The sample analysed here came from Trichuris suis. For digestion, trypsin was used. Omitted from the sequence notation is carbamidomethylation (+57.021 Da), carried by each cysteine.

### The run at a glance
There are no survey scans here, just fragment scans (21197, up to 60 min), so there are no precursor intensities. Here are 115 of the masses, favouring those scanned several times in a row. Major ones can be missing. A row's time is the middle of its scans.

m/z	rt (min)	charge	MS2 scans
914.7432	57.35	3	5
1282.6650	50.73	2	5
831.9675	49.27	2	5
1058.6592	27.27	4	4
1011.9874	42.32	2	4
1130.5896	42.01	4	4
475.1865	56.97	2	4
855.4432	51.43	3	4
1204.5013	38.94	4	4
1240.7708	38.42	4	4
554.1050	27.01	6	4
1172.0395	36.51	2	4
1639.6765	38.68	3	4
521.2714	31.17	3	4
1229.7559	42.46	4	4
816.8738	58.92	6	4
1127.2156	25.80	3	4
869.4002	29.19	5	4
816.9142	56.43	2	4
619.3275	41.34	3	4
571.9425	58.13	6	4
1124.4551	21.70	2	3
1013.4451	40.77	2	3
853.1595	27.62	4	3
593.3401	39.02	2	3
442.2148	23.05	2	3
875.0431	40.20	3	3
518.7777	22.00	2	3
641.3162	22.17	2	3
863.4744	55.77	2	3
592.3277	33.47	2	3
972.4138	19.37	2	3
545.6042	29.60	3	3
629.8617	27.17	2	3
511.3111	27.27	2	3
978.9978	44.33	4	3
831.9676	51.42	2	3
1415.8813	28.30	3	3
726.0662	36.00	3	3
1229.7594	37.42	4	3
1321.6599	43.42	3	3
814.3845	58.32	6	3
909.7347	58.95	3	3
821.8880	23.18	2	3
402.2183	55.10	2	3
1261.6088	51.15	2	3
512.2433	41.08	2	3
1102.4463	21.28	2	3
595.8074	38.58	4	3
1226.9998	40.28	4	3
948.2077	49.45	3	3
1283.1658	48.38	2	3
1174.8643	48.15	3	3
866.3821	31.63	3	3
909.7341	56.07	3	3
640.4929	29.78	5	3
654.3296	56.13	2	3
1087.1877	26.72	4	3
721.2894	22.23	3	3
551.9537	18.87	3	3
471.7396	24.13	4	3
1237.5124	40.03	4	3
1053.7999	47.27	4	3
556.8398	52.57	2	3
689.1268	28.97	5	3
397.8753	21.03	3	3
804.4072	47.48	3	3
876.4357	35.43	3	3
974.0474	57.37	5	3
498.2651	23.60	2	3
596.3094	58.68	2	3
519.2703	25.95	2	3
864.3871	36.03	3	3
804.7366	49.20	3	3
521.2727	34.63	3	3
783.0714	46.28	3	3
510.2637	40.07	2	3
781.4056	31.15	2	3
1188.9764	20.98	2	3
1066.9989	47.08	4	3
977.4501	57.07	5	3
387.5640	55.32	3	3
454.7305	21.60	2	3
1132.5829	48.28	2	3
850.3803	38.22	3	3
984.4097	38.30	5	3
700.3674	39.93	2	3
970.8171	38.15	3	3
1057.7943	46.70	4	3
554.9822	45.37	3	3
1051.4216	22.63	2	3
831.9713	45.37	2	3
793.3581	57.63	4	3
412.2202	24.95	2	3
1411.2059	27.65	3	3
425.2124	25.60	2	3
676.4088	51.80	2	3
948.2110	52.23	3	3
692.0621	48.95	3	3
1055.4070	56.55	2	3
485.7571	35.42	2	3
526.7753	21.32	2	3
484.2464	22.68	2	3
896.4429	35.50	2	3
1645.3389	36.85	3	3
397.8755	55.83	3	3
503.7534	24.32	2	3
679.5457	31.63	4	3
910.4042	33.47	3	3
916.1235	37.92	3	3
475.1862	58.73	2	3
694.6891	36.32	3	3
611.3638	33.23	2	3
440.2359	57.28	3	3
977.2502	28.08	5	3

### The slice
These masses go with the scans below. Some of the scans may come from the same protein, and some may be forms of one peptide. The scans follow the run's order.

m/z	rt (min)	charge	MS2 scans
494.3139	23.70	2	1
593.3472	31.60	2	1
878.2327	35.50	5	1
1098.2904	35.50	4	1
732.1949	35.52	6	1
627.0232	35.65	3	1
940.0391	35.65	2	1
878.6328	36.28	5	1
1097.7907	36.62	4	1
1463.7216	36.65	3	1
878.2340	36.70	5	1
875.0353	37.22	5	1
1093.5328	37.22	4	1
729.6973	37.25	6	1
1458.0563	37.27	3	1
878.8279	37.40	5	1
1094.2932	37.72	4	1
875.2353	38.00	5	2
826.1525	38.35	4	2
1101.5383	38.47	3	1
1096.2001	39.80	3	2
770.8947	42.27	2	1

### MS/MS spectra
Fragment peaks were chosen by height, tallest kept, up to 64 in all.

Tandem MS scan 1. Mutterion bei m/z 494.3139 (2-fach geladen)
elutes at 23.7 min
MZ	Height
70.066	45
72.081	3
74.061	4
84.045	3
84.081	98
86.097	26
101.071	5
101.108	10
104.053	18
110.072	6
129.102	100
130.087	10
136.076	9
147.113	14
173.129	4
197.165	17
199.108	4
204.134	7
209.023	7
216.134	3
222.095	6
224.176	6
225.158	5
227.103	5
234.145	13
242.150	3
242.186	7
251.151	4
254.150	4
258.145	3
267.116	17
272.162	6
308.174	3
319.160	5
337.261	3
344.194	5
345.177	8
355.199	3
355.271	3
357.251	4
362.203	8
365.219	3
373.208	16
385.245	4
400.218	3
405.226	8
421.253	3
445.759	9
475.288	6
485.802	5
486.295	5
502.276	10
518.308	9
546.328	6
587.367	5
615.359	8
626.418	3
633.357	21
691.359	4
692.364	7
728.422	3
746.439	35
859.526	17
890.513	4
Labelled peaks:
y1 +K	147.11
y2 +S	234.15
y3 +Q	362.20
y4 +L	475.29
y5 +A	546.33
y6 +S	633.36
y7 +L	746.44
y8 +L	859.53
b2 +KL	242.19
b3 +L	355.27
b6 +SAL	626.42
y1-H2O	129.10
y1-NH3	130.09
y2-H2O	216.13
y3-H2O	344.19
y3-NH3	345.18
y6-H2O++	308.17
y7-H2O	728.42
b2-H2O	224.18
b2-NH3	225.16
b3-H2O	337.26
a1	101.11
precursor-NH3++	485.80
LSA-H2O internal	254.15
LSA internal	272.16
LLSA internal	385.25
SALQ internal	400.22
Imm-Q-NH3	84.05
Imm-K-NH3	84.08
Imm-L/I	86.10
Imm-Q	101.07
Top hit: KLLSALQSK
Reliability: secure
Source protein: fumarate hydratase (M514_11547, A0A085N670)

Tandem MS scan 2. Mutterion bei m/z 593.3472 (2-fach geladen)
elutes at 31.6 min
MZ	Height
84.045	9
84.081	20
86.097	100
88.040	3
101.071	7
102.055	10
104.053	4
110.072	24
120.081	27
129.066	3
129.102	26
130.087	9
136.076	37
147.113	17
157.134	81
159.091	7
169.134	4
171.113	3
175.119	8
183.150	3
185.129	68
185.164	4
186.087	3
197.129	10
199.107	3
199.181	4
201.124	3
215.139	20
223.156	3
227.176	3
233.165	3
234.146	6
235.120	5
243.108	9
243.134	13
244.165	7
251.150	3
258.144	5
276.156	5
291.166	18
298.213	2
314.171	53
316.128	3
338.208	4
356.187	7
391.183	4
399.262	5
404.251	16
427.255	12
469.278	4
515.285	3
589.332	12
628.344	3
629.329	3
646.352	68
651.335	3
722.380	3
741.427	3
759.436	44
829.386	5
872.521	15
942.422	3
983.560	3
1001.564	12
Labelled peaks:
y1 +K	147.11
y2 +S	234.15
y3 +G	291.17
y4 +L	404.25
y6 +GQ	589.33
y7 +G	646.35
y8 +L	759.44
y9 +I	872.52
y10 +E	1001.56
b2 +AI	185.13
b3 +E	314.17
b4 +I	427.26
y1-H2O	129.10
y1-NH3	130.09
y5-NH3	515.29
y7-H2O	628.34
y7-NH3	629.33
y8-H2O	741.43
y10-H2O	983.56
a2	157.13
a4	399.26
LG internal	171.11
GQ internal	186.09
IL-CO internal	199.18
IE-CO internal	215.14
IL internal	227.18
GGQ internal	243.11
IE internal	243.13
LGS internal	258.14
Imm-E-H2O	84.05
Imm-K-NH3	84.08
Imm-L/I	86.10
Imm-Q	101.07
Imm-E	102.06
Top hit: AIEILGGQLGSK
Reliability: secure
Source protein: fumarate hydratase (M514_11547, A0A085N670)

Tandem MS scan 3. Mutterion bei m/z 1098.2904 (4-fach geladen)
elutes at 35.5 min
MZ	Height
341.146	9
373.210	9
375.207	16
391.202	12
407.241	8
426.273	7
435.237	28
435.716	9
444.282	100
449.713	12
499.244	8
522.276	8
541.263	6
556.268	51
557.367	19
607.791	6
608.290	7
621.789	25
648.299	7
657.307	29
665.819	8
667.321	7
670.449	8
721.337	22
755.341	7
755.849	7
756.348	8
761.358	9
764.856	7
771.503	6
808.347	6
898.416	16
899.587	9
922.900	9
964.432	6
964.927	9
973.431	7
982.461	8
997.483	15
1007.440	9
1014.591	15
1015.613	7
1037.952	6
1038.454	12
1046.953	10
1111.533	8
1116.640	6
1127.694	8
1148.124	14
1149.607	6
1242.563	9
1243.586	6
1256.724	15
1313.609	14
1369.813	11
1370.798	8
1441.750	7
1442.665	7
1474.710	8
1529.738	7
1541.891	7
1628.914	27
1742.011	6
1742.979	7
Labelled peaks:
y4	444.28
y5 +L	557.37
y6 +L	670.45
y7 +T	771.50
y9 +DQ	1014.59
y11 +EI	1256.72
y12 +I	1369.81
y14 +TA	1541.89
y15 +S	1628.91
y16 +I	1742.01
y21++	1148.12
b4	435.24
b7 +PND	761.36
b8 +H	898.42
b8++	449.71
b9 +V	997.48
b9++	499.24
b10 +N	1111.53
b10++	556.27
b11 +M	1242.56
b11++	621.79
b12 +A	1313.61
b12++	657.31
b13++ +Q	721.34
b14++ +S	764.86
b17++ +SND	922.90
b18++ +T	973.43
b19++ +F	1046.95
y4-H2O	426.27
b12-H2O++	648.30
b14-H2O++	755.85
b14-NH3++	756.35
b18-H2O++	964.43
b18-NH3++	964.93
b19-H2O++	1037.95
b19-NH3++	1038.45
a4	407.24
ISTA internal	373.21
PTAM[+15.9949]HI internal	667.32
Top hit: TPVHPNDHVNMAQSSNDTFPTAM[+15.9949]HISTAIEIDQTLLPSLK at M+3
Reliability: probable
Competing matches: TPVHPNDHVNMAQSSNDTFP[+15.9949]TAMHISTAIEIDQTLLPSLK at M+3, outside chance
The peaks do not settle the modification site.
Source protein: fumarate hydratase (M514_11547, A0A085N670)

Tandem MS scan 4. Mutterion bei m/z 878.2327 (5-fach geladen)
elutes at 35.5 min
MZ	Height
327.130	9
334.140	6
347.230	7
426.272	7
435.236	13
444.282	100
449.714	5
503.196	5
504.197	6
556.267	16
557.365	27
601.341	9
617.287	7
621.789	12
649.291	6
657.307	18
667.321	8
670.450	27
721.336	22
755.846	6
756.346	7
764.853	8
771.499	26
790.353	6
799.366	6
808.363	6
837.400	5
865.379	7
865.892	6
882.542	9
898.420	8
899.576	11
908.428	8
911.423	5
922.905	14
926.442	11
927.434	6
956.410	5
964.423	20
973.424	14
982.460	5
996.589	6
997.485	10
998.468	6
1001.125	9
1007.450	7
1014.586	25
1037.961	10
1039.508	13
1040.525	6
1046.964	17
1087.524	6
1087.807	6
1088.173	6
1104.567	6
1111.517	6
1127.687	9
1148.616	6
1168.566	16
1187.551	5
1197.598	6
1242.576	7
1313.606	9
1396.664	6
Labelled peaks:
y3 +SLK	347.23
y4 +P	444.28
y5 +L	557.37
y6 +L	670.45
y7 +T	771.50
y9 +DQ	1014.59
b4	435.24
b8	898.42
b8++	449.71
b9 +V	997.49
b10++ +N	556.27
b11 +M	1242.58
b11++	621.79
b12 +A	1313.61
b12++	657.31
b13++ +Q	721.34
b14++ +S	764.85
b15++ +S	808.36
b17++ +ND	922.91
b18++ +T	973.42
b18+++	649.29
b19++ +F	1046.96
y4-H2O	426.27
b14-H2O++	755.85
b14-NH3++	756.35
b15-H2O++	799.37
b18-H2O++	964.42
b19-H2O++	1037.96
PND internal	327.13
PTAM[+15.9949]HI internal	667.32
Top hit: TPVHPNDHVNMAQSSNDTFPTAM[+15.9949]HISTAIEIDQTLLPSLK
Reliability: secure
Source protein: fumarate hydratase (M514_11547, A0A085N670)

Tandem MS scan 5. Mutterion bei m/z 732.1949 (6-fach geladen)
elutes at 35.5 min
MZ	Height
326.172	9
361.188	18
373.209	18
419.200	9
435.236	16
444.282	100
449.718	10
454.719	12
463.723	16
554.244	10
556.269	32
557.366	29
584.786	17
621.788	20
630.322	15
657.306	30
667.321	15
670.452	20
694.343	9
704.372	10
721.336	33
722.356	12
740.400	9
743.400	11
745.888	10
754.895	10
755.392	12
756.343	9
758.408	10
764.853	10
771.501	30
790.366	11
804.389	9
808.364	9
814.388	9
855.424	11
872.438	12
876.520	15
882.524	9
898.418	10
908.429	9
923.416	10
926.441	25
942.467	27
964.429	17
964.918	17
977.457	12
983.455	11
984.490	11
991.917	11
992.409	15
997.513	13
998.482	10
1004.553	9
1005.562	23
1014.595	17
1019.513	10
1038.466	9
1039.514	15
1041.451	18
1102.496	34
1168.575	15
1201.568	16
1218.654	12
Labelled peaks:
y4	444.28
y5 +L	557.37
y6 +L	670.45
y7 +T	771.50
b4	435.24
b8	898.42
b10++ +VN	556.27
b11++ +M	621.79
b12++ +A	657.31
b13++ +Q	721.34
b14++ +S	764.85
b15++ +S	808.36
y8-NH3	882.52
y18-H2O++	1004.55
b14-NH3++	756.34
b18-H2O++	964.43
b18-NH3++	964.92
ISTA internal	373.21
PTAM[+15.9949]H internal	554.24
PTAM[+15.9949]HI internal	667.32
Top hit: TPVHPNDHVNMAQSSNDTFPTAM[+15.9949]HISTAIEIDQTLLPSLK at M+1
Reliability: favoured
Competing matches: TPVHPNDHVNMAQSSN[+0.9840]DTFPTAM[+15.9949]HISTAIEIDQTLLPSLK, outside chance; TPVHPNDHVNMAQSSNDTFP[+15.9949]TAMHISTAIEIDQTLLPSLK at M+1, outside chance
Source protein: fumarate hydratase (M514_11547, A0A085N670)

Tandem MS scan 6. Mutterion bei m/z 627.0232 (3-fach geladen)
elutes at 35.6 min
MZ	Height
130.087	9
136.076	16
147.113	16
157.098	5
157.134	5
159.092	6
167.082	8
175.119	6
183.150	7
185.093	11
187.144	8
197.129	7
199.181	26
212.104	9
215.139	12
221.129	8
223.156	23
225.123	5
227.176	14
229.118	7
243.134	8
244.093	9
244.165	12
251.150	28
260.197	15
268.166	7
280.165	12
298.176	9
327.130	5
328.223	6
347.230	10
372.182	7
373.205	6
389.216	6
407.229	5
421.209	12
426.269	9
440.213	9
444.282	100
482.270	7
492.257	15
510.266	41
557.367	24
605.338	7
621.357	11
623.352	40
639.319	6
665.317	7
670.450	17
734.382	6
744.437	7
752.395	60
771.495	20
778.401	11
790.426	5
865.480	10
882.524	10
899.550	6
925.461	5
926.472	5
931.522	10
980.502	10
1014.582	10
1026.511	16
Against scan 4, the neutral mass is about 2508.08 Da lighter. The peaks in common include scan 4's y3, y4, y5, y6, y7 and y9.
Labelled peaks:
y1 +K	147.11
y2 +L	260.20
y3 +S	347.23
y4 +P	444.28
y5 +L	557.37
y6 +L	670.45
y7 +T	771.50
y8 +Q	899.55
y9 +D	1014.58
b2 +HI	251.15
b5 +STA	510.27
b6 +I	623.35
b7 +E	752.40
b8 +I	865.48
b9 +D	980.50
y1-NH3	130.09
y4-H2O	426.27
y8-NH3	882.52
b5-H2O	492.26
b6-H2O	605.34
b7-H2O	734.38
a2	223.16
a5	482.27
PS-CO internal	157.10
PS-H2O internal	167.08
PS internal	185.09
TL-CO internal	187.14
TL-H2O internal	197.13
LL-CO internal	199.18
TL internal	215.14
IE-H2O internal	225.12
LL internal	227.18
ID internal	229.12
IE internal	243.13
DQ internal	244.09
LPS-H2O internal	280.17
LPS internal	298.18
TLL internal	328.22
ISTA internal	373.21
Top hit: HISTAIEIDQTLLPSLK
Reliability: secure
Source protein: fumarate hydratase (M514_11547, A0A085N670)

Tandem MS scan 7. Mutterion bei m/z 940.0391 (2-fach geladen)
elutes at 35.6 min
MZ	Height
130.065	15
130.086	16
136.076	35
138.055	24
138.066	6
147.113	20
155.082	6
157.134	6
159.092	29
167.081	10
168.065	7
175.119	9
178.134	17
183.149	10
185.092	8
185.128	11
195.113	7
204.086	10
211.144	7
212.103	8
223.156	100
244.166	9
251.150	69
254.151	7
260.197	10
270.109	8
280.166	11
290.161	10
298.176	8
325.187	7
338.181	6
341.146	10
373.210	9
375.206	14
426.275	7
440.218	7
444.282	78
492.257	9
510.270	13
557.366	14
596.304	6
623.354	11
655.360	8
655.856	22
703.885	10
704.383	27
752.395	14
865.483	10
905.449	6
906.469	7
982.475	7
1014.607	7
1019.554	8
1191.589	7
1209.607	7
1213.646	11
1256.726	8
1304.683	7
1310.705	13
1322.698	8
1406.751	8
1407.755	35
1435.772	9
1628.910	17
The same neutral mass as scan 6, in a different charge state and at about the same time. Recurring here: that scan's b5, b6, b7, b8, y1, y2, y4 and y5.
Labelled peaks:
y1 +K	147.11
y2 +L	260.20
y4 +PS	444.28
y5 +L	557.37
y11	1256.73
y15	1628.91
b2 +HI	251.15
b3 +S	338.18
b5 +TA	510.27
b6 +I	623.35
b7 +E	752.40
b8 +I	865.48
b11 +DQT	1209.61
b12 +L	1322.70
b13 +L	1435.77
y1-NH3	130.09
y4-H2O	426.28
b5-H2O	492.26
b11-H2O	1191.59
b11-H2O++	596.30
b12-H2O	1304.68
a2	223.16
AI-CO internal	157.13
PS-H2O internal	167.08
LP-CO internal	183.15
PS internal	185.09
AI internal	185.13
LP internal	211.14
LPS-H2O internal	280.17
LPS internal	298.18
ISTA internal	373.21
Top hit: HISTAIEIDQTLLPSLK
Reliability: probable
Source protein: fumarate hydratase (M514_11547, A0A085N670)

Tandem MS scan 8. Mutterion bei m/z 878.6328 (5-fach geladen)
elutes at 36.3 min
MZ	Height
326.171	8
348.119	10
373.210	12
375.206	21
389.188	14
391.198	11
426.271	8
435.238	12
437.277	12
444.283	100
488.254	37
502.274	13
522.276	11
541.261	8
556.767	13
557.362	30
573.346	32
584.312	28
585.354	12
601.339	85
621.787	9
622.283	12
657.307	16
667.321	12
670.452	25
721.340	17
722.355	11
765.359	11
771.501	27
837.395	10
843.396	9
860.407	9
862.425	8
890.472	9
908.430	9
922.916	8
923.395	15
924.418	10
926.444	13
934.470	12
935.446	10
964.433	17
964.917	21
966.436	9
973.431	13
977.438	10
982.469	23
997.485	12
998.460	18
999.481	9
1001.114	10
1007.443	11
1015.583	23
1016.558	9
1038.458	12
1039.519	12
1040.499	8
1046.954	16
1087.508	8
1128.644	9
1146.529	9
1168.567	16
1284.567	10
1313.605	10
Labelled peaks:
y4	444.28
y5 +L	557.36
y6 +L	670.45
y7 +T	771.50
y9 +DQ[+0.9840]	1015.58
y10 +I	1128.64
b4	435.24
b9	997.49
b11++ +NM	621.79
b12 +A	1313.61
b12++	657.31
b13++ +Q	721.34
b17++	922.92
b18++ +T	973.43
b19++ +F	1046.95
b30+++	1087.51
y4-H2O	426.27
b18-H2O++	964.43
b18-NH3++	964.92
b19-NH3++	1038.46
ISTA internal	373.21
PTAM[+15.9949]HI internal	667.32
b11++ M+1	622.28
Top hit: TPVHPNDHVNMAQSSNDTFPTAM[+15.9949]HISTAIEIDQ[+0.9840]TLLPSLK at M+1
Reliability: favoured
Competing matches: TPVHPNDHVNMAQSSNDTFPTAM[+15.9949]HISTAIEIDQTLLPSLK at M+2, outside chance
Deamidation and a 13C precursor both add about 1 Da.
Source protein: fumarate hydratase (M514_11547, A0A085N670)

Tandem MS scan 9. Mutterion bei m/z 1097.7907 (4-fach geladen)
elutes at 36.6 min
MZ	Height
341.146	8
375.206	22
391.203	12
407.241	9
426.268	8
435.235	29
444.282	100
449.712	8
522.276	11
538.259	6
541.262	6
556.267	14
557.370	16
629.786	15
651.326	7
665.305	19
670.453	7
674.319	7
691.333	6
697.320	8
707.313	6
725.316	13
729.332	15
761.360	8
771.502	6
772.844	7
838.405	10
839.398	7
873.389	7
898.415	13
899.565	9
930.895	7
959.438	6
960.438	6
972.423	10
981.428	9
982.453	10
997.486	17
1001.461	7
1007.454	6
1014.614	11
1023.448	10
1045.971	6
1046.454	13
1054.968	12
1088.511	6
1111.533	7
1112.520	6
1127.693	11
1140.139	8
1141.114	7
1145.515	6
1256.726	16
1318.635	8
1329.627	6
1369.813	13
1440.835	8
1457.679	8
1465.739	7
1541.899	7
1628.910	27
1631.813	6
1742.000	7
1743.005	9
Labelled peaks:
y4	444.28
y5 +L	557.37
y6 +L	670.45
y7 +T	771.50
y8 +Q	899.57
y11 +EID	1256.73
y12 +I	1369.81
y13 +A	1440.84
y14 +T	1541.90
y15 +S	1628.91
y16 +I	1742.00
y21++	1140.14
y27++	1465.74
b4	435.24
b7 +PND	761.36
b8 +H	898.42
b8++	449.71
b9 +V	997.49
b10 +N	1111.53
b10++	556.27
b11++ +M[+15.9949]	629.79
b12 +A	1329.63
b12++	665.31
b13 +Q	1457.68
b13++	729.33
b14++ +S	772.84
b16++ +SN	873.39
b17++ +D	930.90
b18++ +T	981.43
b19++ +F	1054.97
y4-H2O	426.27
b18-H2O++	972.42
b19-H2O++	1045.97
b19-NH3++	1046.45
b21-NH3++	1145.52
a4	407.24
PTAMHI internal	651.33
y16 M+1	1743.01
Top hit: TPVHPNDHVNM[+15.9949]AQSSNDTFPTAMHISTAIEIDQTLLPSLK at M+1
Reliability: secure
Source protein: fumarate hydratase (M514_11547, A0A085N670)

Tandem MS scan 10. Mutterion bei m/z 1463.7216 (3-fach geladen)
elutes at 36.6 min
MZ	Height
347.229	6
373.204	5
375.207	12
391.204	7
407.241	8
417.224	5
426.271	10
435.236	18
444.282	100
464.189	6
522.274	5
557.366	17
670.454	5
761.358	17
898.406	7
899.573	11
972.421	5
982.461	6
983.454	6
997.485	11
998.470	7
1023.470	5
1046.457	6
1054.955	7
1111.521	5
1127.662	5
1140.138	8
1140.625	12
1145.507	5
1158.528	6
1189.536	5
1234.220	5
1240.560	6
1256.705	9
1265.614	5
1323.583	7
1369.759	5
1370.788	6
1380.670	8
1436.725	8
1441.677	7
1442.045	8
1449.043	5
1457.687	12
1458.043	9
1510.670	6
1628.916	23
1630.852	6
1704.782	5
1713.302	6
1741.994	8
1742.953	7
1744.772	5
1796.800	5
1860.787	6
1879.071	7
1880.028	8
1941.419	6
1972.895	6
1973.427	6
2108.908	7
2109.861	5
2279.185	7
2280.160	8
Labelled peaks:
y3 +SLK	347.23
y4 +P	444.28
y5 +L	557.37
y6 +L	670.45
y8 +QT	899.57
y10 +ID	1127.66
y11 +E	1256.71
y15	1628.92
y16 +I	1741.99
y17 +H	1879.07
y21++	1140.14
b4	435.24
b7 +PND	761.36
b8 +H	898.41
b9 +V	997.49
b10 +N	1111.52
b13 +M[+15.9949]AQ	1457.69
b17	1860.79
b19 +TF	2108.91
b19++	1054.96
b22++ +PTA	1189.54
b24++ +MH	1323.58
b32++	1744.77
y4-H2O	426.27
b4-H2O	417.22
b11-H2O	1240.56
b17-CH4SO	1796.80
b18-H2O++	972.42
b19-NH3++	1046.46
b21-NH3++	1145.51
a4	407.24
HPND internal	464.19
Top hit: TPVHPNDHVNM[+15.9949]AQSSNDTFPTAMHISTAIEIDQTLLPSLK at M+2
Reliability: probable
Source protein: fumarate hydratase (M514_11547, A0A085N670)

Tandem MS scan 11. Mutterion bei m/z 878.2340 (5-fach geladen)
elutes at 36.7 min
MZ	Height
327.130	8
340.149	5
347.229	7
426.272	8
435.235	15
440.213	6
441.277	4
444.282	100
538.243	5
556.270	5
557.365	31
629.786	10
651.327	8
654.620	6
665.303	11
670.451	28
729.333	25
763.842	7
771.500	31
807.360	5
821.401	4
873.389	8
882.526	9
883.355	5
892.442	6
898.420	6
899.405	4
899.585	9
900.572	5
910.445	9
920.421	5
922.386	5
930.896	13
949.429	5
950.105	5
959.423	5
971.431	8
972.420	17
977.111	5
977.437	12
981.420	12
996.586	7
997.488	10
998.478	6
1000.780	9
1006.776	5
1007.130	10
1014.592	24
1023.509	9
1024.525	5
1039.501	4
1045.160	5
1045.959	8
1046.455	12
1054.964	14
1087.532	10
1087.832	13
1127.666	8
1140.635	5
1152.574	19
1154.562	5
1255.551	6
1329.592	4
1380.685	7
The same precursor as scan 4. A modification may sit on another residue here, which would move the fragments between the two sites. The peaks in common include scan 4's b9, b10++, y3, y4, y5, y6, y7 and y9.
Labelled peaks:
y3 +SLK	347.23
y4 +P	444.28
y5 +L	557.37
y6 +L	670.45
y7 +T	771.50
y9 +DQ	1014.59
y10 +I	1127.67
b4	435.24
b8	898.42
b9 +V	997.49
b10++ +N	556.27
b11++ +M[+15.9949]	629.79
b12 +A	1329.59
b12++	665.30
b13++ +Q	729.33
b16++ +SSN	873.39
b17++ +D	930.90
b18++ +T	981.42
b18+++	654.62
b19++ +F	1054.96
b25+++	920.42
b26+++ +S	949.43
b28+++ +TA	1006.78
y4-H2O	426.27
y8-NH3	882.53
y8-H2O++	441.28
y9-H2O	996.59
b14-H2O++	763.84
b15-H2O++	807.36
b17-NH3++	922.39
b18-H2O++	972.42
b19-H2O++	1045.96
b19-NH3++	1046.46
PND internal	327.13
PTAMH internal	538.24
PTAMHI internal	651.33
Top hit: TPVHPNDHVNM[+15.9949]AQSSNDTFPTAMHISTAIEIDQTLLPSLK
Reliability: secure
Source protein: fumarate hydratase (M514_11547, A0A085N670)

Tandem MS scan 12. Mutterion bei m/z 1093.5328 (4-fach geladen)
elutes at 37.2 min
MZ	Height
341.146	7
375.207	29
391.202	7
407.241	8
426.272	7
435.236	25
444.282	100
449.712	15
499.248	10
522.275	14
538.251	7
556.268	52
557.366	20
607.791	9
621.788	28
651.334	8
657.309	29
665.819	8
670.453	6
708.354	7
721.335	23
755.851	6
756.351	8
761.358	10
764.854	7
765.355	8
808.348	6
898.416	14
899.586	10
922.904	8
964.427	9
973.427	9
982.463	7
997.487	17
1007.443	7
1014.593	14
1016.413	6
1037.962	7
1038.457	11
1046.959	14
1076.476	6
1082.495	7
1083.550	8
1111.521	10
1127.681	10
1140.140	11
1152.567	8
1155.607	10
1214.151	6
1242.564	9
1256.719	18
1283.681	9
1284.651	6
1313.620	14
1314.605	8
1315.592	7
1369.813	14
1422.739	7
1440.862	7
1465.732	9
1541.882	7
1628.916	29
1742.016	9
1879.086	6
Relative to scan 4, the neutral mass is about 16.03 Da lighter. Recurring here: scan 4's b14++, b17++, b18++, b19++, y4, y5, y6 and y9.
Labelled peaks:
y4	444.28
y5 +L	557.37
y6 +L	670.45
y9 +DQT	1014.59
y10 +I	1127.68
y11 +E	1256.72
y12 +I	1369.81
y14 +TA	1541.88
y15 +S	1628.92
y16 +I	1742.02
y17 +H	1879.09
y21++	1140.14
y27++	1465.73
b4	435.24
b7 +PND	761.36
b8 +H	898.42
b8++	449.71
b9 +V	997.49
b9++	499.25
b10 +N	1111.52
b10++	556.27
b11 +M	1242.56
b11++	621.79
b12 +A	1313.62
b12++	657.31
b13++ +Q	721.34
b14++ +S	764.85
b17++ +SND	922.90
b18++ +T	973.43
b19++ +F	1046.96
b24++	1315.59
y4-H2O	426.27
b14-H2O++	755.85
b14-NH3++	756.35
b18-H2O++	964.43
b19-H2O++	1037.96
b19-NH3++	1038.46
a4	407.24
PTAMHI internal	651.33
b14++ M+1	765.36
Top hit: TPVHPNDHVNMAQSSNDTFPTAMHISTAIEIDQTLLPSLK
Reliability: probable
Source protein: fumarate hydratase (M514_11547, A0A085N670)

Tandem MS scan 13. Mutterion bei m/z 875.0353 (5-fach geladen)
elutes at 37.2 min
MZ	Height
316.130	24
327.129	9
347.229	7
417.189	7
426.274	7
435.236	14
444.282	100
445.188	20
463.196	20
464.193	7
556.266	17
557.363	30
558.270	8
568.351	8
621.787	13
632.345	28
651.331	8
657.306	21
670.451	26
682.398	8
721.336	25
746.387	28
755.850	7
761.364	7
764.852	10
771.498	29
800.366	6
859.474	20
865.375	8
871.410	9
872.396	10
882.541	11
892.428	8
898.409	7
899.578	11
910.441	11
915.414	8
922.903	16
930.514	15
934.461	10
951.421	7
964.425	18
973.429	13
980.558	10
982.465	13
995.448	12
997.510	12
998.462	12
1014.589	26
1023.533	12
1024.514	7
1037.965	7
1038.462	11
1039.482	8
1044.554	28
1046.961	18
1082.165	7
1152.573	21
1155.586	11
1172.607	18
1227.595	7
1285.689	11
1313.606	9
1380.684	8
The same neutral mass as scan 12, in a different charge state and at about the same time. Shared peaks include scan 12's b14++, b17++, b18++, b19++, y4, y5, y6 and y9.
Labelled peaks:
y3 +SLK	347.23
y4 +P	444.28
y5 +L	557.36
y6 +L	670.45
y7 +T	771.50
y9 +DQ	1014.59
b4	435.24
b7 +PND	761.36
b8 +H	898.41
b10++ +VN	556.27
b11++ +M	621.79
b12 +A	1313.61
b12++	657.31
b13++ +Q	721.34
b14++ +S	764.85
b17++ +SND	922.90
b18++ +T	973.43
b19++ +F	1046.96
b30+++	1082.17
y4-H2O	426.27
b14-H2O++	755.85
b18-H2O++	964.43
b19-H2O++	1037.97
PND internal	327.13
NMAQ internal	445.19
HPND internal	464.19
PTAMHI internal	651.33
b19-H2O++ M+1	1038.46
Top hit: TPVHPNDHVNMAQSSNDTFPTAMHISTAIEIDQTLLPSLK
Reliability: probable
Source protein: fumarate hydratase (M514_11547, A0A085N670)
Another precursor seems to contribute: EWFLQNAINPAM[+15.9949]VAK [z=2] - b2 316.13, b3 463.20, y6 632.35, y7 746.39, y8 859.47, y9 930.51, y10 1044.55, y11 1172.61, y12 1285.69

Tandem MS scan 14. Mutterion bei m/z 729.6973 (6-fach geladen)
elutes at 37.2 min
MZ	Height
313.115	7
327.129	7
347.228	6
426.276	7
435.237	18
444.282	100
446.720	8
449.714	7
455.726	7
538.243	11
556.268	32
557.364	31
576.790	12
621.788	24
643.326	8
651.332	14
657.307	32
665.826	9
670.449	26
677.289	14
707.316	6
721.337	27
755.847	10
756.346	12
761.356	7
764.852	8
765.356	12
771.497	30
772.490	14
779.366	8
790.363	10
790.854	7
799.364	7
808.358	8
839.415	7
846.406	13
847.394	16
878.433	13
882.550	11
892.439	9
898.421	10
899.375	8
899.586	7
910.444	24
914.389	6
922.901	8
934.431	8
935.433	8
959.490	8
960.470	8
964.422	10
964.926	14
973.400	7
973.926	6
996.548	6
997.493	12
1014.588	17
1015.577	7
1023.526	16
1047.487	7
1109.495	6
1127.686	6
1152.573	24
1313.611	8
Labelled peaks:
y3 +SLK	347.23
y4 +P	444.28
y5 +L	557.36
y6 +L	670.45
y7 +T	771.50
y9 +DQ	1014.59
y10 +I	1127.69
b4	435.24
b7 +PND	761.36
b8 +H	898.42
b8++	449.71
b9 +V	997.49
b10++ +N	556.27
b11++ +M	621.79
b12 +A	1313.61
b12++	657.31
b13++ +Q	721.34
b14++ +S	764.85
b15++ +S	808.36
b17++ +ND	922.90
y4-H2O	426.28
y18-H2O++	996.55
b14-H2O++	755.85
b14-NH3++	756.35
b15-H2O++	799.36
b17-NH3++	914.39
b18-H2O++	964.42
b18-NH3++	964.93
PND internal	327.13
PTAMH internal	538.24
PTAMHI internal	651.33
b14++ M+1	765.36
Top hit: TPVHPNDHVNMAQSSNDTFPTAMHISTAIEIDQTLLPSLK at M+2
Reliability: probable
Source protein: fumarate hydratase (M514_11547, A0A085N670)

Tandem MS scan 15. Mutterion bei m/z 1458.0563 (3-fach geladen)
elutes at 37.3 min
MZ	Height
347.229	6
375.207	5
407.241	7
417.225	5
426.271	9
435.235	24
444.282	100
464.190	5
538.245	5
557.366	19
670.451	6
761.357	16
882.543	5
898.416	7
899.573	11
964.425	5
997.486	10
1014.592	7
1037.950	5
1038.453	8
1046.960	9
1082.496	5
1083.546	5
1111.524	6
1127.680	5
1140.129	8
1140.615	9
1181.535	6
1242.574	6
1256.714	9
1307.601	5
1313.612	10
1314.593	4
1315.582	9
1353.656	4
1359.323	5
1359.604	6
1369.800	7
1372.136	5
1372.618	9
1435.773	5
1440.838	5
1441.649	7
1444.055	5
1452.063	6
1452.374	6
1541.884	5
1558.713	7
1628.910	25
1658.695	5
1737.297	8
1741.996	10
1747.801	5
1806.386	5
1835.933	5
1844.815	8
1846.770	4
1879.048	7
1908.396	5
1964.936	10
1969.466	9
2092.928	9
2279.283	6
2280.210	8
Labelled peaks:
y3 +SLK	347.23
y4 +P	444.28
y5 +L	557.37
y6 +L	670.45
y8 +QT	899.57
y9 +D	1014.59
y10 +I	1127.68
y11 +E	1256.71
y12 +I	1369.80
y13 +A	1440.84
y14 +T	1541.88
y15 +S	1628.91
y16 +I	1742.00
y17 +H	1879.05
y21++	1140.13
b4	435.24
b7 +PND	761.36
b8 +H	898.42
b9 +V	997.49
b10 +N	1111.52
b11 +M	1242.57
b12 +A	1313.61
b13 +Q	1441.65
b17	1844.82
b19 +TF	2092.93
b19++	1046.96
b22++ +PTA	1181.54
b24++ +MH	1315.58
b25++ +I	1372.14
y4-H2O	426.27
y8-NH3	882.54
b4-H2O	417.23
b18-H2O++	964.43
b19-H2O++	1037.95
b19-NH3++	1038.45
a4	407.24
precursor-NH3+++	1452.06
HPND internal	464.19
PTAMH internal	538.25
Top hit: TPVHPNDHVNMAQSSNDTFPTAMHISTAIEIDQTLLPSLK at M+1
Reliability: favoured
Competing matches: TPVHPNDHVNMAQSSN[+0.9840]DTFPTAMHISTAIEIDQTLLPSLK, outside chance
Deamidation and a 13C precursor both add about 1 Da.
Source protein: fumarate hydratase (M514_11547, A0A085N670)

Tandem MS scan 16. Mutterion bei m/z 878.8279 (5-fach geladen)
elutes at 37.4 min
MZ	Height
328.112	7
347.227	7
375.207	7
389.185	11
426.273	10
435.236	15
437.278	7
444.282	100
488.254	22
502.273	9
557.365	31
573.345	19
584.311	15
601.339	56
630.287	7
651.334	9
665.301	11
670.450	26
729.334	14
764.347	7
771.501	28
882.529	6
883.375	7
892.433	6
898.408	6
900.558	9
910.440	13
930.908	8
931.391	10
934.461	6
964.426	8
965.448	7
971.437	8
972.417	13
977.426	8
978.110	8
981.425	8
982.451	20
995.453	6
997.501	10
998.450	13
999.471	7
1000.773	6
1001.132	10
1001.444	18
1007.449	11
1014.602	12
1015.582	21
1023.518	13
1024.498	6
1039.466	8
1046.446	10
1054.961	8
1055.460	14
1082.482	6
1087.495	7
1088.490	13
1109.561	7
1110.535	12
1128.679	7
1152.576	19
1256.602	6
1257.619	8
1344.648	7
Labelled peaks:
y3 +SLK	347.23
y4 +P	444.28
y5 +L	557.37
y6 +L	670.45
y7 +T	771.50
y9 +DQ[+0.9840]	1015.58
b4	435.24
b8	898.41
b9 +V	997.50
b12++ +NM[+15.9949]A	665.30
b13++ +Q	729.33
b17++	930.91
b18++ +T	981.43
b19++ +F	1054.96
b30+++	1087.50
y4-H2O	426.27
y8-H2O	882.53
b14-NH3++	764.35
b18-H2O++	972.42
b19-NH3++	1046.45
b19++ M+1	1055.46
Top hit: TPVHPNDHVNM[+15.9949]AQSSNDTFPTAMHISTAIEIDQ[+0.9840]TLLPSLK at M+2
Reliability: favoured
Competing matches: TPVHPNDHVNM[+15.9949]AQSSNDTFPTAMHISTAIEIDQTLLPSLK at M+3, outside chance; TPVHPNDHVNM[+15.9949]AQSSN[+0.9840]DTFPTAMHISTAIEIDQTLLPSLK at M+2, outside chance
Deamidation and a 13C precursor both add about 1 Da.
Source protein: fumarate hydratase (M514_11547, A0A085N670)

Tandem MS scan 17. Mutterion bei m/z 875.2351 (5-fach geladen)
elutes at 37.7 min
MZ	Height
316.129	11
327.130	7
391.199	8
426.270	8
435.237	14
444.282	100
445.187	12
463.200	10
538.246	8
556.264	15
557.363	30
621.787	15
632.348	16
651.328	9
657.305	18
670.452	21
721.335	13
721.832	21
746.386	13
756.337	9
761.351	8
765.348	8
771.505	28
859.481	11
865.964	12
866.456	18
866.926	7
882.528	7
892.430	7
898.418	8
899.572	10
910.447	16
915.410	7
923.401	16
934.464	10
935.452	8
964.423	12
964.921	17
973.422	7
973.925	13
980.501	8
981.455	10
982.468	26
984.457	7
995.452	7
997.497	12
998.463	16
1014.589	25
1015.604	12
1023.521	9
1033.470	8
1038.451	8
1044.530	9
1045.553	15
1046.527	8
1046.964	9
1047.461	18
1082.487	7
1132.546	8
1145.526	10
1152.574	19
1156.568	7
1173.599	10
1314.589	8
Labelled peaks:
y4	444.28
y5 +L	557.36
y6 +L	670.45
y7 +T	771.51
y8 +Q	899.57
y9 +D	1014.59
b4	435.24
b7 +PND	761.35
b8 +H	898.42
b9 +V	997.50
b10++ +N	556.26
b11++ +M	621.79
b12++ +A	657.31
b13++ +Q	721.34
b18++	973.42
b19++ +F	1046.96
y4-H2O	426.27
y8-NH3	882.53
b14-NH3++	756.34
b18-H2O++	964.42
b18-NH3++	964.92
b19-NH3++	1038.45
PND internal	327.13
NMAQ internal	445.19
PTAMH internal	538.25
PTAMHI internal	651.33
b13++ M+1	721.83
b18++ M+1	973.93
b19++ M+1	1047.46
Top hit: TPVHPNDHVNMAQSSNDTFPTAMHISTAIEIDQTLLPSLK at M+1
Reliability: uncertain
Competing matches: TPVHPNDHVNMAQSSN[+0.9840]DTFPTAMHISTAIEIDQTLLPSLK, outside chance; TPVHPNDHVNMAQ[+0.9840]SSNDTFPTAMHISTAIEIDQTLLPSLK, outside chance
Deamidation and a 13C precursor both add about 1 Da.
Source protein: fumarate hydratase (M514_11547, A0A085N670)

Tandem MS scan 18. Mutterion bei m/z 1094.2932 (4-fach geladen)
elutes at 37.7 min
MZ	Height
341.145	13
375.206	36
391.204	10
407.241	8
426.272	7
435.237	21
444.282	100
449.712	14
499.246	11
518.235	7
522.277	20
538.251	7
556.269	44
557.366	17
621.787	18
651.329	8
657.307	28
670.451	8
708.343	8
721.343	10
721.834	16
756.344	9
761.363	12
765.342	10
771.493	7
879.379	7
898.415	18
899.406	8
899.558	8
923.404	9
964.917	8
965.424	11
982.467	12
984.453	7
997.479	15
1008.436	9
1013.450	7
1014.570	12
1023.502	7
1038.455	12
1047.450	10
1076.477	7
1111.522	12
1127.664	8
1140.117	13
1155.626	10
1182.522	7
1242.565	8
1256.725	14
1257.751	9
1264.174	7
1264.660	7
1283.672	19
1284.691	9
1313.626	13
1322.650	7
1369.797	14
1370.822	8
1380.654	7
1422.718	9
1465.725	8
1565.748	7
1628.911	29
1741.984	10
Labelled peaks:
y4	444.28
y5 +L	557.37
y6 +L	670.45
y7 +T	771.49
y8 +Q	899.56
y9 +D	1014.57
y10 +I	1127.66
y11 +E	1256.73
y12 +I	1369.80
y15 +STA	1628.91
y16 +I	1741.98
y21++	1140.12
y23++ +TF	1264.17
y27++	1465.73
b4	435.24
b7 +PND	761.36
b8 +H	898.42
b8++	449.71
b9 +V	997.48
b9++	499.25
b10 +N	1111.52
b10++	556.27
b11 +M	1242.57
b11++	621.79
b12 +A	1313.63
b12++	657.31
b13++ +Q[+0.9840]	721.83
b14++ +S	765.34
b17++ +SND	923.40
b19++ +TF	1047.45
y4-H2O	426.27
b14-H2O++	756.34
b18-H2O++	964.92
b19-H2O++	1038.46
a4	407.24
PTAMHI internal	651.33
b18-H2O++ M+1	965.42
Top hit: TPVHPNDHVNMAQ[+0.9840]SSNDTFPTAMHISTAIEIDQTLLPSLK at M+2
Reliability: uncertain
Competing matches: TPVHPNDHVNMAQSSN[+0.9840]DTFPTAMHISTAIEIDQTLLPSLK at M+2, outside chance; TPVHPNDHVNMAQSSNDTFPTAMHISTAIEIDQTLLPSLK at M+3, outside chance
Deamidation and a 13C precursor both add about 1 Da.
Source protein: fumarate hydratase (M514_11547, A0A085N670)

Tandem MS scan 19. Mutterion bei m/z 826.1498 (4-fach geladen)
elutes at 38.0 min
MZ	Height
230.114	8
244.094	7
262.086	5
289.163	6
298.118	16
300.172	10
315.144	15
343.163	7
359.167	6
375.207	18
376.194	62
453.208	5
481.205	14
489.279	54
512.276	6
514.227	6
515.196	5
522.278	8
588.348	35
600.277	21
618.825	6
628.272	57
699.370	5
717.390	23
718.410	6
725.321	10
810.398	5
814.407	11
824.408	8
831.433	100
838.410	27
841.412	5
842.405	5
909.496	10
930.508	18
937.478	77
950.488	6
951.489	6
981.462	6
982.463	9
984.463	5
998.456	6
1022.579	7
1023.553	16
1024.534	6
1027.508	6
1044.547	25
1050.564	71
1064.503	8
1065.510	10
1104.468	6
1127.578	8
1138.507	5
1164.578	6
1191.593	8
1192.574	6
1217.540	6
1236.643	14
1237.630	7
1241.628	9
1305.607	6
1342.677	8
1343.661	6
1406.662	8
Labelled peaks:
y2 +NR	289.16
y3 +S	376.19
y4 +I	489.28
y5 +V	588.35
y6 +E	717.39
y7 +N	831.43
y8 +V	930.51
y9 +N	1044.55
y12 +TNM[+15.9949]	1406.66
b4	481.21
b5 +F	628.27
b6 +P	725.32
b7 +L	838.41
b8 +V	937.48
b9 +I	1050.56
b10 +W	1236.64
b10++	618.83
y3-NH3	359.17
y7-NH3	814.41
y10-CH4SO	1127.58
y11-CH4SO	1241.63
y12-CH4SO	1342.68
a4	453.21
a5	600.28
QT internal	230.11
NE internal	244.09
NM[+15.9949] internal	262.09
IW internal	300.17
WQ internal	315.14
VNE internal	343.16
Top hit: LDDHFPLVIWQTGSGTQTNM[+15.9949]NVNEVISNR
Reliability: secure
Source protein: fumarate hydratase (M514_11547, A0A085N670)

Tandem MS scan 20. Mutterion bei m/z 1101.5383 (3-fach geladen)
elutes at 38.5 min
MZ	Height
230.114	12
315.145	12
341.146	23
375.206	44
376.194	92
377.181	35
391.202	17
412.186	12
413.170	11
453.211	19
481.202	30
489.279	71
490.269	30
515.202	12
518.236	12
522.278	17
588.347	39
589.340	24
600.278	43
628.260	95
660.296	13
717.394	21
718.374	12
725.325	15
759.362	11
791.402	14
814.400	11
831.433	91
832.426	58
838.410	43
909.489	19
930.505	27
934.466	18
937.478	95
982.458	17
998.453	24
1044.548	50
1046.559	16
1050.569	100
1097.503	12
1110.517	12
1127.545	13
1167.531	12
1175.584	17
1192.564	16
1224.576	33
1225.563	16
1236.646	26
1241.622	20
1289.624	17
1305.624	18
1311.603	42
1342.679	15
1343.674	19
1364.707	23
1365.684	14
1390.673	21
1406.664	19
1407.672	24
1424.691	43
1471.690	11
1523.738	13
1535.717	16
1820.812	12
Labelled peaks:
y3 +SNR	376.19
y4 +I	489.28
y5 +V	588.35
y6 +E	717.39
y7 +N	831.43
y8 +V	930.51
y9 +N	1044.55
y11 +NM[+15.9949]	1305.62
y12 +T	1406.66
b4	481.20
b6 +FP	725.33
b7 +L	838.41
b8 +V	937.48
b9 +I	1050.57
b10 +W	1236.65
b11 +Q	1364.71
y7-NH3	814.40
y11-CH4SO	1241.62
y12-CH4SO	1342.68
y13-NH3++	759.36
a4	453.21
a8	909.49
QT internal	230.11
WQ internal	315.15
y12-CH4SO M+1	1343.67
y12 M+1	1407.67
Top hit: LDDHFPLVIWQTGSGTQTNM[+15.9949]NVNEVISNR at M+1
Reliability: favoured
Competing matches: LDDHFPLVIWQTGSGTQ[+0.9840]TNM[+15.9949]NVNEVISNR, outside chance
Deamidation and a 13C precursor both add about 1 Da.
Source protein: fumarate hydratase (M514_11547, A0A085N670)

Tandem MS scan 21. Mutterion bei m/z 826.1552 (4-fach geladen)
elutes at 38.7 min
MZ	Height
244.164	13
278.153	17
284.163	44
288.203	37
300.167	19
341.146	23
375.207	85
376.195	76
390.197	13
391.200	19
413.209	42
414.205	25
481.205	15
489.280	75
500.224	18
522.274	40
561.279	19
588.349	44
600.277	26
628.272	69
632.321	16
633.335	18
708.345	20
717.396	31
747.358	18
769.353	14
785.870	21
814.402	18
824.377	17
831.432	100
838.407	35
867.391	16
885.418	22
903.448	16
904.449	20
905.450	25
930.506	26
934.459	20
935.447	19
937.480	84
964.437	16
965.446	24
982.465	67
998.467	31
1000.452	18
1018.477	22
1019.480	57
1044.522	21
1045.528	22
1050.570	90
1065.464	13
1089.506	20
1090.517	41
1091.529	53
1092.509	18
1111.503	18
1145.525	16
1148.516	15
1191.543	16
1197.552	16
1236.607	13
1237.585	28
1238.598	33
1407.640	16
Same precursor as scan 19. Shared peaks include scan 19's b8, b9, y3, y4, y5, y6, y7 and y8.
Labelled peaks:
y3 +SNR	376.20
y4 +I	489.28
y5 +V	588.35
y6 +E	717.40
y7 +N	831.43
y8 +V	930.51
b4	481.21
b5 +F	628.27
b7 +PL	838.41
b8 +V	937.48
b9 +I	1050.57
y7-NH3	814.40
a5	600.28
Top hit: LDDHFPLVIWQTGSGTQTNM[+15.9949]NVNEVISNR
Reliability: probable
Source protein: fumarate hydratase (M514_11547, A0A085N670)

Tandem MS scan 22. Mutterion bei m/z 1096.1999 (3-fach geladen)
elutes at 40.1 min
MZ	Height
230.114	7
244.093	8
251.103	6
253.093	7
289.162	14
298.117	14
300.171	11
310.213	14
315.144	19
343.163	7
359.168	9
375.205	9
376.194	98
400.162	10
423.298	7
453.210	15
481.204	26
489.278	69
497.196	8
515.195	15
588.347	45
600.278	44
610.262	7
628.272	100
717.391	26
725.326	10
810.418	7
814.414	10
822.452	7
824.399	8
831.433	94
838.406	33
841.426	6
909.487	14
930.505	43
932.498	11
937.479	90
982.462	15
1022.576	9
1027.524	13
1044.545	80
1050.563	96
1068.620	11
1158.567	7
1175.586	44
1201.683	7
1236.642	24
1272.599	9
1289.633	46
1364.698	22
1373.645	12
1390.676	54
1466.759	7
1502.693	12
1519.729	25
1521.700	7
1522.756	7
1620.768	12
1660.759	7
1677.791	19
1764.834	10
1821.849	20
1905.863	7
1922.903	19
Against scan 19, this peptide measures about 14.99 Da lighter. The peaks in common include that scan's y2, y3, y4, y5, y6, y7, y8 and y9.
Labelled peaks:
y2 +NR	289.16
y3 +S	376.19
y4 +I	489.28
y5 +V	588.35
y6 +E	717.39
y7 +N	831.43
y8 +V	930.51
y9 +N	1044.55
y10 +M	1175.59
y11 +N	1289.63
y12 +T	1390.68
y13 +Q[+0.9840]	1519.73
y14 +T	1620.77
y15 +G	1677.79
y16 +S	1764.83
y17 +G	1821.85
y18 +T	1922.90
b4	481.20
b5 +F	628.27
b6 +P	725.33
b7 +L	838.41
b8 +V	937.48
b9 +I	1050.56
b10 +W	1236.64
b11 +Q	1364.70
y3-NH3	359.17
y7-NH3	814.41
y9-NH3	1027.52
y10-NH3	1158.57
y11-NH3	1272.60
y12-NH3	1373.65
y13-NH3	1502.69
y15-NH3	1660.76
y18-NH3	1905.86
b5-H2O	610.26
a4	453.21
a5	600.28
a7	810.42
a8	909.49
QT internal	230.11
NE internal	244.09
DH internal	253.09
IW internal	300.17
PLV internal	310.21
WQ internal	315.14
VNE internal	343.16
DHF internal	400.16
PLVI internal	423.30
Top hit: LDDHFPLVIWQTGSGTQ[+0.9840]TNMNVNEVISNR
Reliability: secure
Source protein: fumarate hydratase (M514_11547, A0A085N670)

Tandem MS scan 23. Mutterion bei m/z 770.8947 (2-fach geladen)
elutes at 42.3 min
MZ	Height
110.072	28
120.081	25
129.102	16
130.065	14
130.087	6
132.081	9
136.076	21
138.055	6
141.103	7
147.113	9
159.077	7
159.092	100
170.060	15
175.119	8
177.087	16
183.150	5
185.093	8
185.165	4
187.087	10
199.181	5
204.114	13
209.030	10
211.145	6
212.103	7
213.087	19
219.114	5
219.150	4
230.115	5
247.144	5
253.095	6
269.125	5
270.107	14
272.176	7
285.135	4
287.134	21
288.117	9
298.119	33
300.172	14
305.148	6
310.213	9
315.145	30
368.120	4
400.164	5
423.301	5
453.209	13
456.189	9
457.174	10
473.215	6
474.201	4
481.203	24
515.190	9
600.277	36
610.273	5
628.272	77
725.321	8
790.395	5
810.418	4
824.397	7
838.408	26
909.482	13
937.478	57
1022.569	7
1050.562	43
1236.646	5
Relative to scan 22, this peptide measures about 1745.80 Da lighter. The peaks in common include that scan's b4, b5, b6, b7, b8, b9 and b10.
Labelled peaks:
y2 +TG	177.09
y3 +Q	305.15
b4	481.20
b5 +F	628.27
b6 +P	725.32
b7 +L	838.41
b8 +V	937.48
b9 +I	1050.56
b10 +W	1236.65
y2-H2O	159.08
y3-H2O	287.13
y3-NH3	288.12
y4-H2O	473.22
y4-NH3	474.20
a4	453.21
a5	600.28
a7	810.42
a8	909.48
a9	1022.57
PL-CO internal	183.15
PL internal	211.15
QT-H2O internal	212.10
QT internal	230.12
DH internal	253.10
IW-CO internal	272.18
HF internal	285.14
IW internal	300.17
PLV internal	310.21
WQ internal	315.15
DDH internal	368.12
DHF internal	400.16
DDHF internal	515.19
Imm-H	110.07
Imm-F	120.08
Imm-W	159.09
Top hit: LDDHFPLVIWQTG
Reliability: secure
Source protein: fumarate hydratase (M514_11547, A0A085N670)

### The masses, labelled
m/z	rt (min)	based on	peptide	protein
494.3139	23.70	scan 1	KLLSALQSK	fumarate hydratase (A0A085N670)
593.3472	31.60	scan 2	AIEILGGQLGSK	fumarate hydratase (A0A085N670)
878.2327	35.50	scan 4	TPVHPNDHVNMAQSSNDTFPTAM[+15.9949]HISTAIEIDQTLLPSLK	fumarate hydratase (A0A085N670)
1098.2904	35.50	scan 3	TPVHPNDHVNMAQSSNDTFPTAM[+15.9949]HISTAIEIDQTLLPSLK at M+3 (site uncertain)	fumarate hydratase (A0A085N670)
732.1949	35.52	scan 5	TPVHPNDHVNMAQSSNDTFPTAM[+15.9949]HISTAIEIDQTLLPSLK at M+1 (modification uncertain)	fumarate hydratase (A0A085N670)
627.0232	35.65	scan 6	HISTAIEIDQTLLPSLK	fumarate hydratase (A0A085N670)
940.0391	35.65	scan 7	HISTAIEIDQTLLPSLK	fumarate hydratase (A0A085N670)
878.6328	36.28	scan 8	TPVHPNDHVNMAQSSNDTFPTAM[+15.9949]HISTAIEIDQ[+0.9840]TLLPSLK at M+1 (uncertain)	fumarate hydratase (A0A085N670)
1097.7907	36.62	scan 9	TPVHPNDHVNM[+15.9949]AQSSNDTFPTAMHISTAIEIDQTLLPSLK at M+1	fumarate hydratase (A0A085N670)
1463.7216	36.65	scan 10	TPVHPNDHVNM[+15.9949]AQSSNDTFPTAMHISTAIEIDQTLLPSLK at M+2	fumarate hydratase (A0A085N670)
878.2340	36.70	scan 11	TPVHPNDHVNM[+15.9949]AQSSNDTFPTAMHISTAIEIDQTLLPSLK	fumarate hydratase (A0A085N670)
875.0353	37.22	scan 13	TPVHPNDHVNMAQSSNDTFPTAMHISTAIEIDQTLLPSLK	fumarate hydratase (A0A085N670)
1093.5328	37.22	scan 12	TPVHPNDHVNMAQSSNDTFPTAMHISTAIEIDQTLLPSLK	fumarate hydratase (A0A085N670)
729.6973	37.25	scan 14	TPVHPNDHVNMAQSSNDTFPTAMHISTAIEIDQTLLPSLK at M+2	fumarate hydratase (A0A085N670)
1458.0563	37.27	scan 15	TPVHPNDHVNMAQSSNDTFPTAMHISTAIEIDQTLLPSLK at M+1 (uncertain)	fumarate hydratase (A0A085N670)
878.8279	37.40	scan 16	TPVHPNDHVNM[+15.9949]AQSSNDTFPTAMHISTAIEIDQ[+0.9840]TLLPSLK at M+2 (uncertain)	fumarate hydratase (A0A085N670)
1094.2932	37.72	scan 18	TPVHPNDHVNMAQ[+0.9840]SSNDTFPTAMHISTAIEIDQTLLPSLK at M+2 (uncertain)	fumarate hydratase (A0A085N670)
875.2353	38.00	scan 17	TPVHPNDHVNMAQSSNDTFPTAMHISTAIEIDQTLLPSLK at M+1 (uncertain)	fumarate hydratase (A0A085N670)
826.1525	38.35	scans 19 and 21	LDDHFPLVIWQTGSGTQTNM[+15.9949]NVNEVISNR	fumarate hydratase (A0A085N670)
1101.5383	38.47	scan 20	LDDHFPLVIWQTGSGTQTNM[+15.9949]NVNEVISNR at M+1 (uncertain)	fumarate hydratase (A0A085N670)
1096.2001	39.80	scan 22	LDDHFPLVIWQTGSGTQ[+0.9840]TNMNVNEVISNR	fumarate hydratase (A0A085N670)
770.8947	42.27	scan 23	LDDHFPLVIWQTG	fumarate hydratase (A0A085N670)

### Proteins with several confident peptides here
- Scans 1, 2, 3, 4, 5, 6, 7, 8, 9, 10, 11, 12, 13, 14, 15, 16, 17, 18, 19, 20, 21, 22 and 23: 6 peptides of fumarate hydratase (M514_11547, A0A085N670). These scans cover residues 1073-1162 of its 1459 residues.